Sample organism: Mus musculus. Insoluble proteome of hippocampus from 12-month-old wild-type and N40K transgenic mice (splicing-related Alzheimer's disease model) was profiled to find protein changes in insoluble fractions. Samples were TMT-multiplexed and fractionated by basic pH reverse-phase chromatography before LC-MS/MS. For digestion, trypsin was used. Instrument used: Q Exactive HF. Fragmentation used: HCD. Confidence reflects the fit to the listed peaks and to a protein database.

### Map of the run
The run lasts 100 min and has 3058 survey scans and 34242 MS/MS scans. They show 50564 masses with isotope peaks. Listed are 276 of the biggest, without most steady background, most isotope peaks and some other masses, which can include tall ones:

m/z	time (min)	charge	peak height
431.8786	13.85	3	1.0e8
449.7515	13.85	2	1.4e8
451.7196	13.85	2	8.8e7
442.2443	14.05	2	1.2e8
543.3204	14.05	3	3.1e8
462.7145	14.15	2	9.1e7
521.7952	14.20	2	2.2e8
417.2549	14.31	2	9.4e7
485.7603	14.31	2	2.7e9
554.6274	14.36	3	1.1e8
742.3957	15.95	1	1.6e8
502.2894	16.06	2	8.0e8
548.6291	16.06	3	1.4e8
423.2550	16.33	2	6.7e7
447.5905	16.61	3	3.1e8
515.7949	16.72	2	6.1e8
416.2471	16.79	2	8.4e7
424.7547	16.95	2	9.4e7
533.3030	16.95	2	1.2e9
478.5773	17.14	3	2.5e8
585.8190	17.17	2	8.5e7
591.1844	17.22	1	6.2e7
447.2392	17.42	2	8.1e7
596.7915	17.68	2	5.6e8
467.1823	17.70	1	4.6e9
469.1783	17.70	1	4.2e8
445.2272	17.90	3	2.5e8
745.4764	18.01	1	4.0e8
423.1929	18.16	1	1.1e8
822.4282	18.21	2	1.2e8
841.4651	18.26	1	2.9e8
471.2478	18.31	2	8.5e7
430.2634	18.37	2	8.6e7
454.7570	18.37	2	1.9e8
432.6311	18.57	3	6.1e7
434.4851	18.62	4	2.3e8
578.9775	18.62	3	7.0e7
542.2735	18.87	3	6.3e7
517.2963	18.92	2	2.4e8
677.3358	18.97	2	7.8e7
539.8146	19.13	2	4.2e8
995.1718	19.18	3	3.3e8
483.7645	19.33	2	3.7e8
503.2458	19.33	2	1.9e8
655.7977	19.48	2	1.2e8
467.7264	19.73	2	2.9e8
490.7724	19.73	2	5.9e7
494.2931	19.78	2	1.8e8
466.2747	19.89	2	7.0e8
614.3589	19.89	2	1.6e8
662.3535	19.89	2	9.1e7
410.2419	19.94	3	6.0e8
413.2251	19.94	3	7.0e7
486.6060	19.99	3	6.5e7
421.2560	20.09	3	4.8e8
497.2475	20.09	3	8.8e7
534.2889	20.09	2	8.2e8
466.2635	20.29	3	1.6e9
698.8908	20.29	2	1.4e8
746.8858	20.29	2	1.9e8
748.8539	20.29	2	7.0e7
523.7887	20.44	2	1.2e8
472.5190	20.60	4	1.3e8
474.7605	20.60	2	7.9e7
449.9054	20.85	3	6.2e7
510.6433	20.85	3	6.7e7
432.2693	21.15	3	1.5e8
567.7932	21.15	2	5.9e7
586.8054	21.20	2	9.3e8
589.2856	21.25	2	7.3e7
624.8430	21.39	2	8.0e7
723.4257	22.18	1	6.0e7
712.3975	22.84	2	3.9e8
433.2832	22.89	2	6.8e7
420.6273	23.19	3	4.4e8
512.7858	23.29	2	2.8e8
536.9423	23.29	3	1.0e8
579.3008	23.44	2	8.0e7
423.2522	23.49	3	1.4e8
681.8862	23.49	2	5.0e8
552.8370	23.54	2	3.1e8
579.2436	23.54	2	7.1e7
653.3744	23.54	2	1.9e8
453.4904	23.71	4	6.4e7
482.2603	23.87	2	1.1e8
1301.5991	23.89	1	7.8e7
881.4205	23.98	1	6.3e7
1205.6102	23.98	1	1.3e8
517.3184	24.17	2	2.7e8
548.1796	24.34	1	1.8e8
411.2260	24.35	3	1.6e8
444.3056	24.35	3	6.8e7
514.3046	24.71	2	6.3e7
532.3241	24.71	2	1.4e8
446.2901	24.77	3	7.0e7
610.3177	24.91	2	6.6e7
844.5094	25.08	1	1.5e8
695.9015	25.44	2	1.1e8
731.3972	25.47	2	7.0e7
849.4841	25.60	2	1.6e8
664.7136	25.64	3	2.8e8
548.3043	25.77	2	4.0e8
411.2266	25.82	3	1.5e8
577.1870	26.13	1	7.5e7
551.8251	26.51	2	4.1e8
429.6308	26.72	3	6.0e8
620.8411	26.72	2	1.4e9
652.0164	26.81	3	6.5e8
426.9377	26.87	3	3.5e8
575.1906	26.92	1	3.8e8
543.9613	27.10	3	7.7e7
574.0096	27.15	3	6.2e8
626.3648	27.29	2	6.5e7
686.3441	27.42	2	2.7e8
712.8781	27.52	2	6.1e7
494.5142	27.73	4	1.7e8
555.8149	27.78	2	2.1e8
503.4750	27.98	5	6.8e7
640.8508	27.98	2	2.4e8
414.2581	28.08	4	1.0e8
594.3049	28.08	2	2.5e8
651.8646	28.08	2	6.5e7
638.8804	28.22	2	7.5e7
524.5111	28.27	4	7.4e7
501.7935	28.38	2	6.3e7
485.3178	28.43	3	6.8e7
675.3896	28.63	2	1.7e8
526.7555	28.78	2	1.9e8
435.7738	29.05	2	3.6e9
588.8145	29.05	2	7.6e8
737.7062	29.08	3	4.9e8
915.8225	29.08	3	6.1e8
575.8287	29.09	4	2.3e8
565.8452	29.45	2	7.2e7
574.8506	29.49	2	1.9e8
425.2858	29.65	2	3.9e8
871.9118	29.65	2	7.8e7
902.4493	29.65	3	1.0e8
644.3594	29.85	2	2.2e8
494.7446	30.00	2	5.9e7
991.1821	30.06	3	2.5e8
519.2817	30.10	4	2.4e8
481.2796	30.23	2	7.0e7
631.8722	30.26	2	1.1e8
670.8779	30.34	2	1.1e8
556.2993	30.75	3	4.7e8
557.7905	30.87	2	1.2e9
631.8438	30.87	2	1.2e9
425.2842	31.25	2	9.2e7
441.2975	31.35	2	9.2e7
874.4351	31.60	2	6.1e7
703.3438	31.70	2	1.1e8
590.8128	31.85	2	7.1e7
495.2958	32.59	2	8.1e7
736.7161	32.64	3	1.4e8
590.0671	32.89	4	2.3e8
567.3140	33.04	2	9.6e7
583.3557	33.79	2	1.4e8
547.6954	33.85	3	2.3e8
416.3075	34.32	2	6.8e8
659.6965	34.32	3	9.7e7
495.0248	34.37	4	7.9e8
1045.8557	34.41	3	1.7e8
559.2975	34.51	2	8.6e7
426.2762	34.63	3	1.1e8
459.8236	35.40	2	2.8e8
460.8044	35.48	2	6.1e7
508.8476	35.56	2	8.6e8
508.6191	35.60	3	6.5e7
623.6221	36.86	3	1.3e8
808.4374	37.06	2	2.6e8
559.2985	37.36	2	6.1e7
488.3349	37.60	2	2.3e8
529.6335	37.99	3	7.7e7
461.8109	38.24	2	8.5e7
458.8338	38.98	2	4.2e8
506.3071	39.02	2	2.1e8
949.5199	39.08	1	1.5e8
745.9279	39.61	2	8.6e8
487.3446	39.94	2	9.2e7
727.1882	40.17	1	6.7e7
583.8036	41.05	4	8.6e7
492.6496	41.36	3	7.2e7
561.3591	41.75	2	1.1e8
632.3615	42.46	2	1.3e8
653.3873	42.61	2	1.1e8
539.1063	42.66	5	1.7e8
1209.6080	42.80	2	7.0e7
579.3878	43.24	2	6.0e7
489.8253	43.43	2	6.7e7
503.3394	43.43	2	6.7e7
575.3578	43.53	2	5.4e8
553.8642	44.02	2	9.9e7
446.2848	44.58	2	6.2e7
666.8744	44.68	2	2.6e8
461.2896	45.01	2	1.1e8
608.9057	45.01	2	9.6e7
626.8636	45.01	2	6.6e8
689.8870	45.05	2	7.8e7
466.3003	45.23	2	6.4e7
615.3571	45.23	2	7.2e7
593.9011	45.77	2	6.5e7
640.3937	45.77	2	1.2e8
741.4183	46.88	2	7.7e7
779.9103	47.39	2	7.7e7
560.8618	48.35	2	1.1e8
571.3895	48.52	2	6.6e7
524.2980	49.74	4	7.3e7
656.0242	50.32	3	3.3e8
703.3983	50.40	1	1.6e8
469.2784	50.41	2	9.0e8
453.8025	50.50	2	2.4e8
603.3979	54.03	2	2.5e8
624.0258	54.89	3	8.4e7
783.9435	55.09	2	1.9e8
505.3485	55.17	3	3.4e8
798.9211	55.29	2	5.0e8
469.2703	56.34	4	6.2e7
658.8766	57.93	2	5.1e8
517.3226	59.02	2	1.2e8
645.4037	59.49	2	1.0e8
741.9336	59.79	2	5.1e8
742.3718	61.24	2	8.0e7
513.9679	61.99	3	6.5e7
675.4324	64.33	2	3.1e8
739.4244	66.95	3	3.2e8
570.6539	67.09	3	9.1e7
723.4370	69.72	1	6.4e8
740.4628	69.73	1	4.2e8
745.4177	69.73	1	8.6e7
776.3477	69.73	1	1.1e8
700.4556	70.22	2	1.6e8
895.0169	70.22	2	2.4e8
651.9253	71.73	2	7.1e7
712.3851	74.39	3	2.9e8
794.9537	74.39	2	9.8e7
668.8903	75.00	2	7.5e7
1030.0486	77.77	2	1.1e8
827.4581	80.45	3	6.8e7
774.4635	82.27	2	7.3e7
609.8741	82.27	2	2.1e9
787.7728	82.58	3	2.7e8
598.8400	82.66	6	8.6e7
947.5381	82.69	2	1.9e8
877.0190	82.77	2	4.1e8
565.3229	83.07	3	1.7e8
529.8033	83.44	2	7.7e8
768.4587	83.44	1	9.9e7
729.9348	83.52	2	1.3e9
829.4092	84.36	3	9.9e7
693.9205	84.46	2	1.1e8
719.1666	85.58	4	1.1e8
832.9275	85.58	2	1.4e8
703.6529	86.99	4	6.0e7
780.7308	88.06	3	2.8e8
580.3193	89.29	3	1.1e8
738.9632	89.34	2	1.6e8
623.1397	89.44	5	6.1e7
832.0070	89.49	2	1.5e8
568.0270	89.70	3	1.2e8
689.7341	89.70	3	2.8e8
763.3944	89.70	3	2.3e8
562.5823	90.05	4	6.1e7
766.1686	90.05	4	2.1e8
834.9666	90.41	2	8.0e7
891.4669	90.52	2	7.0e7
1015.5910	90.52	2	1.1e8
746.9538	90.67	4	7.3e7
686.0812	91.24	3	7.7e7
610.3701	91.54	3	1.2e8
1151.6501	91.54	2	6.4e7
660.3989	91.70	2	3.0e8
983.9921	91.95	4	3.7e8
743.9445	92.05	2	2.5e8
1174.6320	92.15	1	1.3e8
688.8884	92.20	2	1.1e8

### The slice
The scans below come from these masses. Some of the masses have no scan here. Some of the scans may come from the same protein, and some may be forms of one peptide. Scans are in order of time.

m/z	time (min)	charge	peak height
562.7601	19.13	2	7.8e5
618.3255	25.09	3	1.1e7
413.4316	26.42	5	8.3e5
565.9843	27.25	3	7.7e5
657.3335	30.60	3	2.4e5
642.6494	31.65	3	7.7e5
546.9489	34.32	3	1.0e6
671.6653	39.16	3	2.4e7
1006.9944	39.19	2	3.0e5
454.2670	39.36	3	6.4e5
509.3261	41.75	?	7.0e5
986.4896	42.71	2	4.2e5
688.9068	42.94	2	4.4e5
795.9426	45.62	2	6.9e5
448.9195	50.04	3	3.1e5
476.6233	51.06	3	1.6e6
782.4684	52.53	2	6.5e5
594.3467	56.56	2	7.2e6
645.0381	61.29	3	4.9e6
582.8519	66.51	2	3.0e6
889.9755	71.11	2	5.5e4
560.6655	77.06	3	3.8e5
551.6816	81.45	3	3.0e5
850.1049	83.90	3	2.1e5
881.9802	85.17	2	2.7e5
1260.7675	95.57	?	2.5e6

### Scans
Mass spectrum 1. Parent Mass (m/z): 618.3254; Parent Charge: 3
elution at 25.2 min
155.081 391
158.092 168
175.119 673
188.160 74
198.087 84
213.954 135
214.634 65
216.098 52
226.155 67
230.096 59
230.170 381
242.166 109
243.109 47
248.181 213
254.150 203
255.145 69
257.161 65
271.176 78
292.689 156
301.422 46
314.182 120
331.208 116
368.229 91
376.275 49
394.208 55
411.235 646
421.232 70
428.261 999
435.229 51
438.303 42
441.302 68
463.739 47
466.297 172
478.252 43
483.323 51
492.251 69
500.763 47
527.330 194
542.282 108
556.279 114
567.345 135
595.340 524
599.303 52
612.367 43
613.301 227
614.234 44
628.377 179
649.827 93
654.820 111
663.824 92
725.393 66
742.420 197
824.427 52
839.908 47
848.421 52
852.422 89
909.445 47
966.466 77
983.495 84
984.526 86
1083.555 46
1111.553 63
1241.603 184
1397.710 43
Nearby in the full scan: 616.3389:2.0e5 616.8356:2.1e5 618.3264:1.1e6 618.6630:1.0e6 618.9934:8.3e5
Fragment ions: 175.119 y1, 331.208 y3, 428.261 y4, 214.634 y4 2+, 527.330 y5, 628.377 y6, 742.420 y7, 984.526 y10, 1241.603 y12, 483.323 b2, 242.166 b2 2+, 612.367 b3, 435.229 b5 2+, 463.739 b6 2+, 983.495 b7, 492.251 b7 2+, 1111.553 b8, 556.279 b8 2+, 613.301 b9 2+, 663.824 b10 2+, 158.092 y1-NH3, 257.161 y2-NH3, 314.182 y3-NH3, 411.235 y4-NH3, 725.393 y7-NH3, 466.297 b2-NH3, 595.340 b3-NH3, 852.422 b5-NH3, 909.445 b6-NH3, 966.466 b7-NH3, 654.820 b10-H2O 2+, 1083.555 a8, 155.081 int(PG), 198.087 int(NT-H2O), 216.098 int(NT), 243.109 int(QN), 254.150 int(VPG), 614.234 int(PC(cam)GGQN), 230.170 whole tag
First choice: (tmt)-PREPC(cam)GGQNTVPGVR (confidence 99%)
From: Hyaluronan and proteoglycan link protein 1 (Hapln1, Q9QUP5)

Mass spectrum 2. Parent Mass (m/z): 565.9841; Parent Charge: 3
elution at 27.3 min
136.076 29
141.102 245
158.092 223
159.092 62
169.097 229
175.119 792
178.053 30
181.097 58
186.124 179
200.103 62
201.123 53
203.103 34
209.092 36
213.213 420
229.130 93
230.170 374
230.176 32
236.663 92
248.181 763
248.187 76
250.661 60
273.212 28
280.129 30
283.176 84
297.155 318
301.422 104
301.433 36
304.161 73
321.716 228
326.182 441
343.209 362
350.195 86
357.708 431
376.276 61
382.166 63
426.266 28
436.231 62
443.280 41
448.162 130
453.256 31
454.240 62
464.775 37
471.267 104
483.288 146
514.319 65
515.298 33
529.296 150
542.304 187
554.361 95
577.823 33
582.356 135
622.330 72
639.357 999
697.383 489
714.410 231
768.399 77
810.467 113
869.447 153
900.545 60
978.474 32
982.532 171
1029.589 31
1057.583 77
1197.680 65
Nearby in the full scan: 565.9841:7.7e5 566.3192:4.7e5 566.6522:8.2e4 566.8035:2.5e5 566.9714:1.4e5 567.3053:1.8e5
Fragment ions: 175.119 y1, 343.209 y3, 471.267 y4, 542.304 y5, 639.357 y6, 768.399 y7, 869.447 y8, 982.532 y9, 250.661 b3 2+, 714.410 b5, 357.708 b5 2+, 464.775 b7 2+, 1057.583 b8, 529.296 b8 2+, 577.823 b9 2+, 158.092 y1-NH3, 229.130 y2-NH3, 326.182 y3-NH3, 453.256 y4-H2O, 454.240 y4-NH3, 622.330 y6-NH3, 426.266 b2-NH3, 483.288 b3-NH3, 582.356 b4-NH3, 697.383 b5-NH3, 810.467 b6-NH3, 1029.589 a8, 141.102 int(PA-CO), 169.097 int(PA), 200.103 int(AQ), 297.155 int(PAQ), 230.170 whole tag
First choice: (tmt)-GRGVDLTEPAQPAR (confidence 99%)
From: Ras-related protein Rab-5A (Rab5a, Q9CQD1)

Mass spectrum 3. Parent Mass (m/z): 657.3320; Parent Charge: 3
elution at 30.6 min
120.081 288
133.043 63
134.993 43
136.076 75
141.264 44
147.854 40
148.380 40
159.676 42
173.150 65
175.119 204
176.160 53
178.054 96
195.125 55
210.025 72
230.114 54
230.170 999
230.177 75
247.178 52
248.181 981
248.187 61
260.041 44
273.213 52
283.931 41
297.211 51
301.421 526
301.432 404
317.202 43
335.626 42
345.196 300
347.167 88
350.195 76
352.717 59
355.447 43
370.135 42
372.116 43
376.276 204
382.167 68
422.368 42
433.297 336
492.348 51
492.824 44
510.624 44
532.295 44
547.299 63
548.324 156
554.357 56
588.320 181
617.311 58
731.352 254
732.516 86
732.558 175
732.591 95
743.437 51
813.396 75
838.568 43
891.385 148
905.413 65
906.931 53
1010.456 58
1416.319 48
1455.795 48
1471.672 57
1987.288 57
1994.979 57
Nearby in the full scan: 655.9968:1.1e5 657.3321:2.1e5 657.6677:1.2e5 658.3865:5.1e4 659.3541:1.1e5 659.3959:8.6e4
Fragment ions: 376.276 y1, 433.297 y2, 548.324 y3, 352.717 y4 2+, 813.396 y12 2+, 345.196 b1, 617.311 b4, 731.352 b5, 891.385 b6, 317.202 a1, 532.295 a3, 120.081 immonium F, 133.043 immonium C(cam), 230.170 whole tag
First choice: (tmt)-DSQGNC(cam)FIDRDGK(tmt) (confidence 99%)
From: BTB/POZ domain-containing protein KCTD21 (Kctd21, Q3URF8)

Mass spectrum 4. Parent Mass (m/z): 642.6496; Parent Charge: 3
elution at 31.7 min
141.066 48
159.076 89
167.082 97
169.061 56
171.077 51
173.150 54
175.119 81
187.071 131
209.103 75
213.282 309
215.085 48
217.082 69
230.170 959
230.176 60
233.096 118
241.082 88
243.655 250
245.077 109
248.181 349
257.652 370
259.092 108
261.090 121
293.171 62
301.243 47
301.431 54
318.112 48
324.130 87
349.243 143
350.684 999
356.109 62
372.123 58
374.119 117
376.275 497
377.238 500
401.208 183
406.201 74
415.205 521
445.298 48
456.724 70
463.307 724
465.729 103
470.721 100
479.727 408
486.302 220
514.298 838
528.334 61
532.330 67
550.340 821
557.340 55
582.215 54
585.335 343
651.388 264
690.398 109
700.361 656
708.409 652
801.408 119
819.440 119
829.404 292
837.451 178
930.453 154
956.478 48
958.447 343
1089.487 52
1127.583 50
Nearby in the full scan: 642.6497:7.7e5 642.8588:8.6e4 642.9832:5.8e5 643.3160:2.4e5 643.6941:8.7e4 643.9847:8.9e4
Fragment ions: 376.275 y1, 463.307 y2, 550.340 y3, 651.388 y4, 708.409 y5, 837.451 y6, 377.238 b1, 514.298 b2, 257.652 b2 2+, 585.335 b3, 293.171 b3 2+, 700.361 b4, 350.684 b4 2+, 829.404 b5, 415.205 b5 2+, 958.447 b6, 479.727 b6 2+, 1089.487 b7, 445.298 y2-H2O, 532.330 y3-H2O, 690.398 y5-H2O, 819.440 y6-H2O, 406.201 b5-H2O 2+, 470.721 b6-H2O 2+, 349.243 a1, 486.302 a2, 557.340 a3, 801.408 a5, 930.453 a6, 141.066 int(GT-H2O), 159.076 int(GT), 187.071 int(AD), 209.103 int(HA), 217.082 int(DE-CO), 233.096 int(EM-CO), 241.082 int(EE-H2O), 245.077 int(DE), 259.092 int(EE), 261.090 int(EM), 318.112 int(MEG), 324.130 int(HAD), 356.109 int(DEE-H2O), 374.119 int(DEE), 230.170 whole tag
First choice: (tmt)-FHADEEMEGTSSK(tmt) (confidence 99%)
From: Phosphatidylinositol 3,4,5-trisphosphate-dependent Rac exchanger 1 protein (Prex1, Q69ZK0)

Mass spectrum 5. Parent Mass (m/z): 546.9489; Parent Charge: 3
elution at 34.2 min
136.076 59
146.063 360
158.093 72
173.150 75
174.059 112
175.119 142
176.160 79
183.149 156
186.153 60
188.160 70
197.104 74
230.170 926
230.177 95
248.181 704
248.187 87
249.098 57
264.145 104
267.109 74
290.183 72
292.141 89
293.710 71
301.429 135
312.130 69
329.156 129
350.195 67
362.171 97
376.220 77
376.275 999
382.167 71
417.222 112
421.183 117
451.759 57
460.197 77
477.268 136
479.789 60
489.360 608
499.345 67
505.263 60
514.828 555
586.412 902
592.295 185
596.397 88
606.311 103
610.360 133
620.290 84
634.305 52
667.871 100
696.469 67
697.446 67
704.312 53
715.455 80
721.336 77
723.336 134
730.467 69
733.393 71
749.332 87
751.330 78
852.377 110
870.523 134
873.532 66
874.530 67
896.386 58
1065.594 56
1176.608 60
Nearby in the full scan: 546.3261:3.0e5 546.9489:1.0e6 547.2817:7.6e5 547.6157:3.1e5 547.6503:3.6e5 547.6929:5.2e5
Fragment ions: nothing assigned
First choice: none found

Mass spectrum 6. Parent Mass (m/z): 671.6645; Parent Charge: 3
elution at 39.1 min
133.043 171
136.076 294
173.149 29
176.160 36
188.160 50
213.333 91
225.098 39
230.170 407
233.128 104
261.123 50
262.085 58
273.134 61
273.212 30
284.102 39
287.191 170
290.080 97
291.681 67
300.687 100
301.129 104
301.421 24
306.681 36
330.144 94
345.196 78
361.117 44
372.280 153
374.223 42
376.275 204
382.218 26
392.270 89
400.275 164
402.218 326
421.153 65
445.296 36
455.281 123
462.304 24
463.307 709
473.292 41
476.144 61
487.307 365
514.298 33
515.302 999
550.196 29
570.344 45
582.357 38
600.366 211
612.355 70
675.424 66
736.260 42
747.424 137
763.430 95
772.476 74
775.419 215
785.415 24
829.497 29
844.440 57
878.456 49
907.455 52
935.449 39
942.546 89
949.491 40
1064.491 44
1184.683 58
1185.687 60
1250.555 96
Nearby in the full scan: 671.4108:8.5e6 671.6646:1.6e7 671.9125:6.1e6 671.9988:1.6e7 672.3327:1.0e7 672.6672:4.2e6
Fragment ions: 376.275 y1, 463.307 y2, 600.366 y3, 300.687 y3 2+, 763.430 y4, 382.218 y4 2+, 878.456 y5, 949.491 y6, 345.196 b1, 402.218 b2, 515.302 b3, 612.355 b4, 775.419 b5, 935.449 b6, 1064.491 b7, 1250.555 b9, 445.296 y2-H2O, 582.357 y3-H2O, 291.681 y3-H2O 2+, 374.223 a2, 487.307 a3, 747.424 a5, 907.455 a6, 225.098 int(HS), 233.128 int(PY-CO), 261.123 int(PY), 262.085 int(C(cam)E-CO), 273.134 int(YH-CO), 290.080 int(C(cam)E), 301.129 int(YH), 361.117 int(C(cam)EA), 421.153 int(PYC(cam)), 476.144 int(C(cam)EAD), 550.196 int(PYC(cam)E), 736.260 int(PYC(cam)EAD), 133.043 immonium C(cam), 136.076 immonium Y, 230.170 whole tag
First choice: (tmt)-DGLPYC(cam)EADYHSK(tmt) (confidence 99%)
From: Actin-binding LIM protein 2 (Ablim2, Q8BL65)

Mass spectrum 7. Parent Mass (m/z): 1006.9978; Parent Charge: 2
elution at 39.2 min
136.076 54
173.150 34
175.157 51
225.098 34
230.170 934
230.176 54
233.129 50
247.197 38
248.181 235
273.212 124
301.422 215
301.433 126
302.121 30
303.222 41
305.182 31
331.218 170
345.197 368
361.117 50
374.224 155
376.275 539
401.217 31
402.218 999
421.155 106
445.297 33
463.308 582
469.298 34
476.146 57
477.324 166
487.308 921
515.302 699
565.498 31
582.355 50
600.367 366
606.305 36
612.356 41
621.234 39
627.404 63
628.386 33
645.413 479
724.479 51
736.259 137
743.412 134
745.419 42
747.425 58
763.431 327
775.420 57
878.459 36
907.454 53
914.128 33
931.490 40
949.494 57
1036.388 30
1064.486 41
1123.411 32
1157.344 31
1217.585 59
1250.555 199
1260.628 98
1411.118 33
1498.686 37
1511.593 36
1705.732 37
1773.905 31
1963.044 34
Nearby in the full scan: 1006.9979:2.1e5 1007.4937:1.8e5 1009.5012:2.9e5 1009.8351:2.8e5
The same neutral mass as scan 6, in a different charge state and at about the same time. Shared peaks include scan 6's b7, b9, y1, y2, y3, y4, y5 and y6.
Fragment ions: 376.275 y1, 463.308 y2, 600.367 y3, 763.431 y4, 878.459 y5, 949.494 y6, 1498.686 y10, 345.197 b1, 402.218 b2, 515.302 b3, 612.356 b4, 775.420 b5, 1064.486 b7, 1250.555 b9, 445.297 y2-H2O, 582.355 y3-H2O, 745.419 y4-H2O, 931.490 y6-H2O, 374.224 a2, 487.308 a3, 747.425 a5, 225.098 int(HS), 361.117 int(C(cam)EA), 421.155 int(PYC(cam)), 476.146 int(C(cam)EAD), 621.234 int(PYC(cam)EA), 736.259 int(PYC(cam)EAD), 136.076 immonium Y, 230.170 whole tag
First choice: (tmt)-DGLPYC(cam)EADYHSK(tmt) (confidence 99%)
From: Actin-binding LIM protein 2 (Ablim2, Q8BL65)

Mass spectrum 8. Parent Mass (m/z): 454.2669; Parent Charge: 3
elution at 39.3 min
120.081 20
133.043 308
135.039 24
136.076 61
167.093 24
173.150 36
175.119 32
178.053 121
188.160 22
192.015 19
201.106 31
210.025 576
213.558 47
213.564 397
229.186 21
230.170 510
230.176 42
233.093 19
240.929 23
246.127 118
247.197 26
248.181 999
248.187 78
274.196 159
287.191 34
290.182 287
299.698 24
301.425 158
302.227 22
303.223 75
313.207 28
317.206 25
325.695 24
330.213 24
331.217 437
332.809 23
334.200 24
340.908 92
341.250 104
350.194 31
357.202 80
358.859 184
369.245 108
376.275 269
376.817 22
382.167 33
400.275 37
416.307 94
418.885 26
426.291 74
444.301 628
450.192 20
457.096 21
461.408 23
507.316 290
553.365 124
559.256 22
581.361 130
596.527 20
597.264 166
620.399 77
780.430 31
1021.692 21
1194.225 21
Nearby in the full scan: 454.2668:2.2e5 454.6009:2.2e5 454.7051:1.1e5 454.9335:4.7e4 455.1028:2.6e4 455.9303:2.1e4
Fragment ions: 376.275 y1, 507.316 y2, 620.399 y3, 780.430 y4, 331.217 b1, 444.301 b2, 581.361 b3, 426.291 b2-H2O, 303.223 a1, 416.307 a2, 553.365 a3, 133.043 immonium C(cam), 230.170 whole tag
First choice: (tmt)-TLHC(cam)LMK(tmt) (confidence 90%)
From: Golgi apparatus protein 1 (Glg1, Q61543)

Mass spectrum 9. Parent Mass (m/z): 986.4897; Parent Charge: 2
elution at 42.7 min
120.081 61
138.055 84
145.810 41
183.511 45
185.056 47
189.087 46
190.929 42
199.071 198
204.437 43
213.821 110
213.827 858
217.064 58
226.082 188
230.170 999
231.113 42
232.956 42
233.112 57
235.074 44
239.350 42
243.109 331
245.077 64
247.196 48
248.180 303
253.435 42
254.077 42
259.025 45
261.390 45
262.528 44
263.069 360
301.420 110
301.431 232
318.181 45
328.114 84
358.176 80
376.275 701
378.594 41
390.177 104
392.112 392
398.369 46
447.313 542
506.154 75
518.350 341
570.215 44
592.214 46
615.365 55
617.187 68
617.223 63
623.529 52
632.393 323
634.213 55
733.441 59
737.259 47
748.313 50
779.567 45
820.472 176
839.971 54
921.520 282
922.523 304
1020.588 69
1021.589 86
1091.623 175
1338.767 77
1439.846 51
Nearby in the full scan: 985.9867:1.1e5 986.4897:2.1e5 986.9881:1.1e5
Fragment ions: 376.275 y1, 447.313 y2, 518.350 y3, 632.393 y4, 733.441 y5, 820.472 y6, 921.520 y7, 1020.588 y8, 1091.623 y9, 263.069 b2, 392.112 b3, 506.154 b4, 615.365 y4-NH3, 199.071 b2-CH4SO, 328.114 b3-CH4SO, 617.187 b5-H2O, 235.074 a2, 318.181 int(FVA), 120.081 immonium F, 230.170 whole tag, 922.523 y7 13C, 1021.589 y8 13C
First choice: M(ox)DENEFVAVTSTNAAK(tmt) (confidence 90%)
From: Dihydropyrimidinase-related protein 4 (Dpysl4, O35098)

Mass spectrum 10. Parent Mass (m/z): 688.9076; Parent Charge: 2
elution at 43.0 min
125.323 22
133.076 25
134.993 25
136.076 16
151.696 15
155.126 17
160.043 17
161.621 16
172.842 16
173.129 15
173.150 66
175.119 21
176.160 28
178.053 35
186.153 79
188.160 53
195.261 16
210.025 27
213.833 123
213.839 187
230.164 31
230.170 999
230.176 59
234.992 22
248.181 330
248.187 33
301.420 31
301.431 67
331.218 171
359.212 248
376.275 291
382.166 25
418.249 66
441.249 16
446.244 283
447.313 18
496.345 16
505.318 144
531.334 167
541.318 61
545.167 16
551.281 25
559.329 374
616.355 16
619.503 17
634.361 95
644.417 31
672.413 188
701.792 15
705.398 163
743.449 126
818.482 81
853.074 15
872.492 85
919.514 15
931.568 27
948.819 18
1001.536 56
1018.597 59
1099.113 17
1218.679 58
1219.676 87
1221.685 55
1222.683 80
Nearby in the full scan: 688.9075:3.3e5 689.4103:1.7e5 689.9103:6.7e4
Fragment ions: 376.275 y1, 505.318 y2, 634.361 y3, 705.398 y4, 818.482 y5, 931.568 y6, 1018.597 y7, 359.212 b1, 446.244 b2, 559.329 b3, 672.413 b4, 743.449 b5, 872.492 b6, 1001.536 b7, 616.355 y3-H2O, 541.318 b3-H2O, 331.218 a1, 418.249 a2, 531.334 a3, 644.417 a4, 230.170 whole tag
First choice: (tmt)-ESLIAEEK(tmt) (confidence 99%)
From: Phospholipid phosphatase-related protein type 1 (Plppr1, Q8BFZ2)

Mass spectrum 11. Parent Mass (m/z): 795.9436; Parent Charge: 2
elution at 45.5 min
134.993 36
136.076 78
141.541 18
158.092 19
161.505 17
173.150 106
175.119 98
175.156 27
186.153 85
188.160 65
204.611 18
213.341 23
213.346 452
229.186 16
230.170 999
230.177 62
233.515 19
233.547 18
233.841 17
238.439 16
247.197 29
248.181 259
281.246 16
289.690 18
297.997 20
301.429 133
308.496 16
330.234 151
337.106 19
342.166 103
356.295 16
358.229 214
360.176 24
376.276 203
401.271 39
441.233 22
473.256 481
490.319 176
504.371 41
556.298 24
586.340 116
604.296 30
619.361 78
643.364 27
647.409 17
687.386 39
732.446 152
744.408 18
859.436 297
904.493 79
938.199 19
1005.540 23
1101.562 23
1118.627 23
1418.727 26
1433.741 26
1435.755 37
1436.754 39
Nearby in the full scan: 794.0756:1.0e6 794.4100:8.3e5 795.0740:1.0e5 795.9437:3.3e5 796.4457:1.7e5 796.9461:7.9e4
Fragment ions: 376.276 y1, 490.319 y2, 619.361 y3, 732.446 y4, 904.493 y6, 1005.540 y7, 1118.627 y8, 358.229 b1, 473.256 b2, 586.340 b3, 687.386 b4, 744.408 b5, 859.436 b6, 1101.562 b8, 330.234 a1, 230.170 whole tag
First choice: (tmt)-QDLTGDLENK(tmt) (confidence 99%)
From: TBC1 domain family member 31 (Tbc1d31, Q6NXY1)

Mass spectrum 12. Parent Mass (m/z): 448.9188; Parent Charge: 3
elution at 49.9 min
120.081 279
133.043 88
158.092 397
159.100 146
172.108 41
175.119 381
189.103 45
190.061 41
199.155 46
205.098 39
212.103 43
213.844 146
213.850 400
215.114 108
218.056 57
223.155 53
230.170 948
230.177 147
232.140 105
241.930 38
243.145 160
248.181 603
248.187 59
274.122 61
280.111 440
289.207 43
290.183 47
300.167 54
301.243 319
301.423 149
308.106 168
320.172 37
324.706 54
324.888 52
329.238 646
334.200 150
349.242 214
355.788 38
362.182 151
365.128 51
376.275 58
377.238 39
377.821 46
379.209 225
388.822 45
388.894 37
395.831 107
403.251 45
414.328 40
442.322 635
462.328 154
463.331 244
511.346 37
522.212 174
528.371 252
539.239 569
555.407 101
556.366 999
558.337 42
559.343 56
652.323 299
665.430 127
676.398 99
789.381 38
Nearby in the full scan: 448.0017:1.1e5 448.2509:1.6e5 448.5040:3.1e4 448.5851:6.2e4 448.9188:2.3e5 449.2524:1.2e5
Fragment ions: 175.119 y1, 232.140 y2, 379.209 y3, 539.239 y4, 652.323 y5, 789.381 y6, 329.238 b1, 442.322 b2, 556.366 b3, 158.092 y1-NH3, 215.114 y2-NH3, 362.182 y3-NH3, 522.212 y4-NH3, 676.398 b4-NH3, 301.243 a1, 414.328 a2, 528.371 a3, 205.098 int(FG), 274.122 int(LC(cam)), 280.111 int(C(cam)F-CO), 308.106 int(C(cam)F), 365.128 int(C(cam)FG), 120.081 immonium F, 133.043 immonium C(cam), 230.170 whole tag
First choice: (tmt)-VLNHLC(cam)FGR (confidence 99%)
From: DAN domain family member 5 (Dand5, Q76LW6)

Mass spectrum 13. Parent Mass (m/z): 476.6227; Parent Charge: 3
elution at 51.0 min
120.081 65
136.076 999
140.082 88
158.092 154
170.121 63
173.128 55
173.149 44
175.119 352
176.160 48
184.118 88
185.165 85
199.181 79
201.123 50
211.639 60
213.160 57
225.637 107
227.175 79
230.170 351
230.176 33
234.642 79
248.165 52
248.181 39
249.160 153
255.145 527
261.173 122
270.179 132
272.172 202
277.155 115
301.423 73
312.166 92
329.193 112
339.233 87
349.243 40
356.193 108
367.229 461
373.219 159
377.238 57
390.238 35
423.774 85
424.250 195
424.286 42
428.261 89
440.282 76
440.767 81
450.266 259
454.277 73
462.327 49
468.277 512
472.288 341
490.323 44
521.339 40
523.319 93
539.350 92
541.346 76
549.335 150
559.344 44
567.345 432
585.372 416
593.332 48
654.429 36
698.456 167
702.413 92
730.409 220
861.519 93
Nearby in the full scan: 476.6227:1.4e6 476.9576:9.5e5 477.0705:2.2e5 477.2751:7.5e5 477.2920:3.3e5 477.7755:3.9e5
Fragment ions: 175.119 y1, 272.172 y2, 373.219 y3, 472.288 y4, 585.372 y5, 698.456 y6, 861.519 y7, 367.229 b1, 184.118 b1 2+, 468.277 b2, 234.642 b2 2+, 567.345 b3, 730.409 b4, 158.092 y1-NH3, 255.145 y2-NH3, 356.193 y3-NH3, 454.277 y4-H2O, 450.266 b2-H2O, 225.637 b2-H2O 2+, 549.335 b3-H2O, 339.233 a1, 440.282 a2, 539.350 a3, 702.413 a4, 173.128 int(TV-CO), 185.165 int(LV-CO), 199.181 int(LL-CO), 201.123 int(TV), 213.160 int(LV), 227.175 int(LL), 249.160 int(YL-CO), 277.155 int(YL), 390.238 int(YLL), 136.076 immonium Y, 230.170 whole tag
First choice: (tmt)-HTVYLLVTPR (confidence 99%)
From: Leishmanolysin-like peptidase (Lmln, Q8BMN4)

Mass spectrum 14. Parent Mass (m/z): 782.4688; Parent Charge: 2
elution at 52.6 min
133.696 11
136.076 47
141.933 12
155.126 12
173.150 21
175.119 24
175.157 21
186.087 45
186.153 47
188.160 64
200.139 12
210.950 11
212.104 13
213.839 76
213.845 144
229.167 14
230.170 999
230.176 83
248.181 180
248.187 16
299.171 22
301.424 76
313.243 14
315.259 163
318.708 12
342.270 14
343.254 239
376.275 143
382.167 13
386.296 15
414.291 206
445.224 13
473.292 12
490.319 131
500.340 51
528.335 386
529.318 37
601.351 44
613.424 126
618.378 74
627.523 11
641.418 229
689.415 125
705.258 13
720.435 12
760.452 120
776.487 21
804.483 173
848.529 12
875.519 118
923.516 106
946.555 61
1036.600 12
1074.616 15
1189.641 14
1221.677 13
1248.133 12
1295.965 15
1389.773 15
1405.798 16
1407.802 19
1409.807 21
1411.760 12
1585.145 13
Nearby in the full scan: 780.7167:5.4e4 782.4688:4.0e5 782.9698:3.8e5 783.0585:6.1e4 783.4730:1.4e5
Fragment ions: 376.275 y1, 490.319 y2, 618.378 y3, 689.415 y4, 760.452 y5, 923.516 y6, 1036.600 y7, 1221.677 y9, 343.254 b1, 414.291 b2, 528.335 b3, 641.418 b4, 804.483 b5, 875.519 b6, 946.555 b7, 1074.616 b8, 473.292 y2-NH3, 601.351 y3-NH3, 315.259 a1, 386.296 a2, 500.340 a3, 613.424 a4, 776.487 a5, 186.087 int(AN), 299.171 int(ANI), 136.076 immonium Y, 230.170 whole tag
First choice: (tmt)-LANIYAAQNK(tmt) (confidence 99%)
From: Tetratricopeptide repeat protein 19, mitochondrial (Ttc19, Q8CC21)

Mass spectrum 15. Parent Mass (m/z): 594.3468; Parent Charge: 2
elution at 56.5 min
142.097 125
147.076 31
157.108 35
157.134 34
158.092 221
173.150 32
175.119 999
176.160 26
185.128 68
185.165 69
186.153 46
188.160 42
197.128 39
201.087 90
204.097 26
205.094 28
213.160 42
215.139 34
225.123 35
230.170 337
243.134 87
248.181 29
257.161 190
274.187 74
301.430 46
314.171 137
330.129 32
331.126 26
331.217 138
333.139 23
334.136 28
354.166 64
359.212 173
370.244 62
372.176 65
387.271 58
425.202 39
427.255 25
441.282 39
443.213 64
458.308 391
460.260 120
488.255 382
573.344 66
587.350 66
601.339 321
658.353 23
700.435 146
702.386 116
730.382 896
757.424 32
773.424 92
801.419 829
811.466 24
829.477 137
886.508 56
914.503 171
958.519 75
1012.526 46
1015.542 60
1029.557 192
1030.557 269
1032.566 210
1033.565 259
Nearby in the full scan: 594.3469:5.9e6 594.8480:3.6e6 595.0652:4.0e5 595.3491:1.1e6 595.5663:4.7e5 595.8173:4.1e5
Fragment ions: 175.119 y1, 274.187 y2, 387.271 y3, 458.308 y4, 587.350 y5, 700.435 y6, 829.477 y7, 359.212 b1, 488.255 b2, 601.339 b3, 730.382 b4, 801.419 b5, 914.503 b6, 157.108 y1-H2O, 158.092 y1-NH3, 257.161 y2-NH3, 370.244 y3-NH3, 441.282 y4-NH3, 811.466 y7-H2O, 331.217 a1, 460.260 a2, 573.344 a3, 702.386 a4, 773.424 a5, 886.508 a6, 157.134 int(AL-CO), 185.128 int(AL), 185.165 int(LV-CO), 201.087 int(EA), 213.160 int(LV), 215.139 int(EL-CO), 225.123 int(EL-H2O), 243.134 int(EL), 314.171 int(LEA), 354.166 int(ELE-H2O), 372.176 int(ELE), 427.255 int(LEAL), 443.213 int(ELEA), 230.170 whole tag
First choice: (tmt)-EELEALVR (confidence 99%)
From: Dihydropyrimidinase-related protein 4 (Dpysl4, O35098) (or a close relative)

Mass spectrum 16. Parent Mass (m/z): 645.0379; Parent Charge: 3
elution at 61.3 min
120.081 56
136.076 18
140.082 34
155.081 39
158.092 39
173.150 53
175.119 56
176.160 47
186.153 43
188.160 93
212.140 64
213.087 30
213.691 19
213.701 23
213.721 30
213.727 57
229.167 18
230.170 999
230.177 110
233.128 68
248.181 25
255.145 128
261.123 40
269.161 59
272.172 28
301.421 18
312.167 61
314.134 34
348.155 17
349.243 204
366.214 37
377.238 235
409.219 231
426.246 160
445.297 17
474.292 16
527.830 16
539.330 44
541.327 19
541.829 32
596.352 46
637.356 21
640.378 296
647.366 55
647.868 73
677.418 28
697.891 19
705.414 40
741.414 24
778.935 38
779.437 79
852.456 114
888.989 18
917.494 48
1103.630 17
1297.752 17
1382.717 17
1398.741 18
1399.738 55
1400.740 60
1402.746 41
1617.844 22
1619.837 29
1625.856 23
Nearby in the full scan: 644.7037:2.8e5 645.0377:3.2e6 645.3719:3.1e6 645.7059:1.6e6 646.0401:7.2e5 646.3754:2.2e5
Fragment ions: 175.119 y1, 272.172 y2, 426.246 y4, 539.330 y5, 640.378 y6, 852.456 y8, 778.935 y12 2+, 377.238 b1, 474.292 b2, 637.356 b3, 541.327 b5 2+, 647.366 b7 2+, 697.891 b8 2+, 158.092 y1-NH3, 255.145 y2-NH3, 312.167 y3-NH3, 409.219 y4-NH3, 596.352 y9-H2O 2+, 349.243 a1, 155.081 int(PG), 213.087 int(PD), 233.128 int(PY-CO), 261.123 int(PY), 314.134 int(PDT), 348.155 int(PYS), 445.297 int(SK(tmt)), 705.414 int(PYSK(tmt)), 917.494 int(PYSK(tmt)PD), 120.081 immonium F, 136.076 immonium Y, 230.170 whole tag, 647.868 b7 2+ 13C
First choice: (tmt)-FPYSK(tmt)PDTLPGPR (confidence 99%)
From: Actin-binding LIM protein 2 (Ablim2, Q8BL65)

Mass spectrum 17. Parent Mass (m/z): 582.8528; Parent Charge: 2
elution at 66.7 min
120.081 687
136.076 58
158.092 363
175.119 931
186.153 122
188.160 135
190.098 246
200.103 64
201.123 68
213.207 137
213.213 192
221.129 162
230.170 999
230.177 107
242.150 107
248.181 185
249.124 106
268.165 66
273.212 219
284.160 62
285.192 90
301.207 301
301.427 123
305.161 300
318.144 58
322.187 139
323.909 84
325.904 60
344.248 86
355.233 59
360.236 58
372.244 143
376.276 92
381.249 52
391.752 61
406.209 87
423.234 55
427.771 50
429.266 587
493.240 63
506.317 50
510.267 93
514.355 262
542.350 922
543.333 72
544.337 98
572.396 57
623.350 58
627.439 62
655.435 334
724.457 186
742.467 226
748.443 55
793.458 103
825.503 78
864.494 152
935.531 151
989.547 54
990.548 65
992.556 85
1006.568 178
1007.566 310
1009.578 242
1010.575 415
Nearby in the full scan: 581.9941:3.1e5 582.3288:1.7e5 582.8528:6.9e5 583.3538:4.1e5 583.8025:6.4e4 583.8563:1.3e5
Fragment ions: 175.119 y1, 322.187 y2, 423.234 y3, 510.267 y4, 623.350 y5, 793.458 y7, 864.494 y8, 301.207 b1, 372.244 b2, 429.266 b3, 542.350 b4, 655.435 b5, 742.467 b6, 158.092 y1-NH3, 305.161 y2-NH3, 406.209 y3-NH3, 493.240 y4-NH3, 724.457 b6-H2O, 825.503 b7-H2O, 273.212 a1, 344.248 a2, 514.355 a4, 627.439 a5, 201.123 int(LS), 221.129 int(TF-CO), 242.150 int(AGL), 249.124 int(TF), 355.233 int(AGLL), 120.081 immonium F, 230.170 whole tag
First choice: (tmt)-AAGLLSTFR (confidence 99%)
From: Collagen alpha-1(XV) chain (Col15a1, O35206)

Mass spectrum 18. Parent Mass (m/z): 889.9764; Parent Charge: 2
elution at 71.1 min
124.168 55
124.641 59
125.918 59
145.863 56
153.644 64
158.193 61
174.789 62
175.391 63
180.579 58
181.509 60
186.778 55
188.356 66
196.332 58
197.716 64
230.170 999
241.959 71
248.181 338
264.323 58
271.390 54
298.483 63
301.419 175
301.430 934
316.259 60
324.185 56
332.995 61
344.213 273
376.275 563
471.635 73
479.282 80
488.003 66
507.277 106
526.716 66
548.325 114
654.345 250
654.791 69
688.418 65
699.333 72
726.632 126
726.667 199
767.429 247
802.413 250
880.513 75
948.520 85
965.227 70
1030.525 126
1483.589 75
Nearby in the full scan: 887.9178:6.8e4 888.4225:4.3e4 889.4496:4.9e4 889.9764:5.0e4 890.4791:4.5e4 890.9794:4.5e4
Fragment ions: 376.275 y1, 344.213 b1, 507.277 b2, 654.345 b3, 767.429 b4, 880.513 b5, 948.520 y7-CH4SO, 479.282 a2, 230.170 whole tag
First choice: (tmt)-NYFLLSSSM(ox)DK(tmt) (confidence 99%)
From: WD repeat-containing protein 44 (Wdr44, Q6NVE8)

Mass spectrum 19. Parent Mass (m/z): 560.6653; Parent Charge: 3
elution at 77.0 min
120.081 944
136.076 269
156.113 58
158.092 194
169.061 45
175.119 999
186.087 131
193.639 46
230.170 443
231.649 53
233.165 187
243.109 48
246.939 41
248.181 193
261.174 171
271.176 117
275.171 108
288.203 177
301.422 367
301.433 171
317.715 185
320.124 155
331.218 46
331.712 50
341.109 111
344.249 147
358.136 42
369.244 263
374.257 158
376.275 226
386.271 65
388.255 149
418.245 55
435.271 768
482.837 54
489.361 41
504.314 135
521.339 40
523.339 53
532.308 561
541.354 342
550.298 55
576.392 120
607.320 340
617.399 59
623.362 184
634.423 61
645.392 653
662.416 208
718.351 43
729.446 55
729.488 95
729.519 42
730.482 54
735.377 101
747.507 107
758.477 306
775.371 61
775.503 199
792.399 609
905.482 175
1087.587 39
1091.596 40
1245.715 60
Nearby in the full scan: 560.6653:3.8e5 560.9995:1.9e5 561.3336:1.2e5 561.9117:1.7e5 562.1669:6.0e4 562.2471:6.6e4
Fragment ions: 175.119 y1, 288.203 y2, 435.271 y3, 550.298 y4, 607.320 y5, 735.377 y6, 792.399 y7, 905.482 y8, 386.271 b1, 193.639 b1 2+, 275.171 b2 2+, 662.416 b3, 331.712 b3 2+, 775.503 b4, 388.255 b4 2+, 1245.715 b9, 623.362 b9 2+, 158.092 y1-NH3, 271.176 y2-NH3, 418.245 y3-NH3, 718.351 y6-NH3, 775.371 y7-NH3, 532.308 b2-NH3, 645.392 b3-NH3, 758.477 b4-NH3, 521.339 a2, 634.423 a3, 747.507 a4, 186.087 int(GQ), 243.109 int(GQG), 320.124 int(GDF), 358.136 int(GQGD), 120.081 immonium F, 136.076 immonium Y, 230.170 whole tag
First choice: (tmt)-RYLLLGQGDFIR (confidence 99%)
From: Gamma-tubulin complex component 3 (Tubgcp3, P58854)

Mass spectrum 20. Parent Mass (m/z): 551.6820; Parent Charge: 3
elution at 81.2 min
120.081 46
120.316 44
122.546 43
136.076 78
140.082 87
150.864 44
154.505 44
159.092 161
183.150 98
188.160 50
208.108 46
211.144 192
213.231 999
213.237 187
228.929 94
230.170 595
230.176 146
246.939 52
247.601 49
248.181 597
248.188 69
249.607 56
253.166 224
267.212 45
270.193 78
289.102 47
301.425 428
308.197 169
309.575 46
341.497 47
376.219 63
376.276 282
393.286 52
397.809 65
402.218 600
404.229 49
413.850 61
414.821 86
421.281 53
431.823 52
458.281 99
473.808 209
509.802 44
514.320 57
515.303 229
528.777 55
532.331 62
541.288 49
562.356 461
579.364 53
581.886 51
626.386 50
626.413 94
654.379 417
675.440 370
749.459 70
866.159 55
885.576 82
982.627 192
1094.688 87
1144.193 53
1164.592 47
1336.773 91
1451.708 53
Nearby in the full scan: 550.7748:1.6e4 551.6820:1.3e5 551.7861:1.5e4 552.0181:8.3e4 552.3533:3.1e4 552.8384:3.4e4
Fragment ions: 376.276 y1, 562.356 y2, 675.440 y3, 885.576 y5, 982.627 y6, 626.413 y8 2+, 402.218 b2, 515.303 b3, 654.379 b4-NH3, 376.219 b5-NH3 2+, 308.197 int(PPI), 421.281 int(PPII), 159.092 immonium W, 230.170 whole tag
First choice: (tmt)-GDLRPPIIWK(tmt) (confidence 99%)
From: Follistatin-related protein 4 (Fstl4, Q5STE3)

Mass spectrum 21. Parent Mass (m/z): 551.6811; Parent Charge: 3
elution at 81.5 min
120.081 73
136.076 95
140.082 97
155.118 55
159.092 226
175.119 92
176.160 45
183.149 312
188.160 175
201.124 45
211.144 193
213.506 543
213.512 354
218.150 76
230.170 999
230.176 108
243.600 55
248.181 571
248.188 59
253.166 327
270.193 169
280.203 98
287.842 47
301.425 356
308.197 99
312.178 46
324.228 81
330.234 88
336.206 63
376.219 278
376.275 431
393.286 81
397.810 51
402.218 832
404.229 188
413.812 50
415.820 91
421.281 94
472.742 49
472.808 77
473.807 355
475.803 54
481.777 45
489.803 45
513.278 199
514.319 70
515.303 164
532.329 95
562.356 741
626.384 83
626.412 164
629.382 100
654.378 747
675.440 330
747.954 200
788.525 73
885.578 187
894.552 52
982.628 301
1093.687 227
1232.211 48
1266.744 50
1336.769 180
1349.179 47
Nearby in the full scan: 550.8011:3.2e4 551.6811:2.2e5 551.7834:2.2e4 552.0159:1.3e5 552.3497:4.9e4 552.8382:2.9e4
Same precursor as scan 20 and at about the same time. Shared peaks include that scan's b2, b3, y1, y2, y3, y5, y6 and y8 2+.
Fragment ions: 376.275 y1, 562.356 y2, 675.440 y3, 788.525 y4, 885.578 y5, 982.628 y6, 626.412 y8 2+, 402.218 b2, 515.303 b3, 336.206 b4 2+, 489.803 b7 2+, 654.378 b4-NH3, 376.219 b5-NH3 2+, 308.197 int(PPI), 324.228 int(PII), 421.281 int(PPII), 159.092 immonium W, 230.170 whole tag
First choice: (tmt)-GDLRPPIIWK(tmt) (confidence 99%)
From: Follistatin-related protein 4 (Fstl4, Q5STE3)

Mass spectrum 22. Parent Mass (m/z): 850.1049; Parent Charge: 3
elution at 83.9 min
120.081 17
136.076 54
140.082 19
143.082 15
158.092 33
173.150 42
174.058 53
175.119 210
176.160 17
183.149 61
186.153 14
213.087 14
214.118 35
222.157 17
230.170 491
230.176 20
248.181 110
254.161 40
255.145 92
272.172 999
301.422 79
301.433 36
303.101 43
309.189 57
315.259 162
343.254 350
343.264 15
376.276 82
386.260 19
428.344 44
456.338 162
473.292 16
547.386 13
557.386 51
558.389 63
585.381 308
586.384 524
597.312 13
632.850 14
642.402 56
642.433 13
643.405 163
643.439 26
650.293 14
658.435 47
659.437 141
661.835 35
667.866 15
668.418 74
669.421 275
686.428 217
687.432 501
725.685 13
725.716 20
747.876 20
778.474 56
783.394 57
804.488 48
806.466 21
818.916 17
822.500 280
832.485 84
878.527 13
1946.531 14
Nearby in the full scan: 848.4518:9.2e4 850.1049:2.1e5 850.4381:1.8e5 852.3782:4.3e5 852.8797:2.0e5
Fragment ions: 175.119 y1, 272.172 y2, 174.058 b1, 303.101 b2, 650.293 b5, 597.312 b8 2+, 661.835 b9 2+, 747.876 b11 2+, 783.394 b12 2+, 818.916 b13 2+, 158.092 y1-NH3, 254.161 y2-H2O, 255.145 y2-NH3, 214.118 int(AAA), 230.170 whole tag
First choice: (ac)-MEPLHK(tmt)DAETAAAAAAVAAADPR (confidence 90%)
From: Protein stum homolog (Stum, Q0VBF8)

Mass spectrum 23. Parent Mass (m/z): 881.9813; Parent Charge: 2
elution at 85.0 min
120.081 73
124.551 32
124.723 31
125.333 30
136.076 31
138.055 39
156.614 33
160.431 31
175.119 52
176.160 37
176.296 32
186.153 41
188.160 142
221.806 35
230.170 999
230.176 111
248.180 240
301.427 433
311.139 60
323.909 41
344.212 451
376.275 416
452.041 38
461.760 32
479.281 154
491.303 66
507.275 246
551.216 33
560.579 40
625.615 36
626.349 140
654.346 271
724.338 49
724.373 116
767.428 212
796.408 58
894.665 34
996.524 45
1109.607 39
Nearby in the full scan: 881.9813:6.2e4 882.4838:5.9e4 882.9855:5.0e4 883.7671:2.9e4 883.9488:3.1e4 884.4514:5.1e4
Relative to scan 18, the neutral mass is about 15.99 Da lighter. Recurring here: scan 18's b1, b2, b3, b4 and y1.
Fragment ions: 376.275 y1, 491.303 y2, 796.408 y5, 996.524 y7, 1109.607 y8, 344.212 b1, 507.275 b2, 654.346 b3, 767.428 b4, 479.281 a2, 626.349 a3, 311.139 int(YF), 120.081 immonium F, 136.076 immonium Y, 230.170 whole tag
First choice: (tmt)-NYFLLSSSMDK(tmt) (confidence 99%)
From: WD repeat-containing protein 44 (Wdr44, Q6NVE8)

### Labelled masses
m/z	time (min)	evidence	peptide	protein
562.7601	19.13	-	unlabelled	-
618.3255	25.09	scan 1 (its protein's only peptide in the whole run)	(tmt)-PREPC(cam)GGQNTVPGVR	Hapln1 (rests on one peptide)
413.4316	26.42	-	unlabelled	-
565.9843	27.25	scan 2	(tmt)-GRGVDLTEPAQPAR	Rab5a
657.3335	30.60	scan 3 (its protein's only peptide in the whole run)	(tmt)-DSQGNC(cam)FIDRDGK(tmt)	Kctd21 (rests on one peptide)
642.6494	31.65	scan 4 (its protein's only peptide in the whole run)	(tmt)-FHADEEMEGTSSK(tmt)	Prex1 (rests on one peptide)
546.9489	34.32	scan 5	unlabelled	-
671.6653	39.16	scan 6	(tmt)-DGLPYC(cam)EADYHSK(tmt)	Ablim2
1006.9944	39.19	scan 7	(tmt)-DGLPYC(cam)EADYHSK(tmt)	Ablim2
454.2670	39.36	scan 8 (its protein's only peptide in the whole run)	(tmt)-TLHC(cam)LMK(tmt)	Glg1 (rests on one peptide)
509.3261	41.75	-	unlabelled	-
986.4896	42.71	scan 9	M(ox)DENEFVAVTSTNAAK(tmt)	Dpysl4
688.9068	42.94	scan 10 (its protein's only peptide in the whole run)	(tmt)-ESLIAEEK(tmt)	Plppr1 (rests on one peptide)
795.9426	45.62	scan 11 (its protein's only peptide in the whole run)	(tmt)-QDLTGDLENK(tmt)	Tbc1d31 (rests on one peptide)
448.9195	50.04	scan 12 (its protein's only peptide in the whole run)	(tmt)-VLNHLC(cam)FGR	Dand5 (rests on one peptide)
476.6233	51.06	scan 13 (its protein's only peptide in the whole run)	(tmt)-HTVYLLVTPR	Lmln (rests on one peptide)
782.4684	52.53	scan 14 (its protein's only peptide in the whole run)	(tmt)-LANIYAAQNK(tmt)	Ttc19 (rests on one peptide)
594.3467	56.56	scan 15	(tmt)-EELEALVR	Dpysl4 (or a close relative)
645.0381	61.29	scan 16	(tmt)-FPYSK(tmt)PDTLPGPR	Ablim2
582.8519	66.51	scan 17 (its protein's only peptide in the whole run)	(tmt)-AAGLLSTFR	Col15a1 (rests on one peptide)
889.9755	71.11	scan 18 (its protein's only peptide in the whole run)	(tmt)-NYFLLSSSM(ox)DK(tmt)	Wdr44 (rests on one peptide)
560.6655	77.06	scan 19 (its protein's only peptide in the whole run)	(tmt)-RYLLLGQGDFIR	Tubgcp3 (rests on one peptide)
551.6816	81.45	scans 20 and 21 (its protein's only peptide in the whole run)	(tmt)-GDLRPPIIWK(tmt)	Fstl4 (rests on one peptide)
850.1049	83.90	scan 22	(ac)-MEPLHK(tmt)DAETAAAAAAVAAADPR	Stum
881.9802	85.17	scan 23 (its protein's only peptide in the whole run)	(tmt)-NYFLLSSSMDK(tmt)	Wdr44 (rests on one peptide)
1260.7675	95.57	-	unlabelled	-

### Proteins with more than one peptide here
- Scans 6, 7 and 16: 2 peptides of Actin-binding LIM protein 2 (Ablim2, Q8BL65). These scans cover residues 195-207 and 508-520 of its 612 residues.
- Scans 9 and 15: 2 peptides of Dihydropyrimidinase-related protein 4 (Dpysl4, O35098). These scans cover residues 150-157 and 375-390 of its 572 residues. 1 of the peptides could also come from a close relative.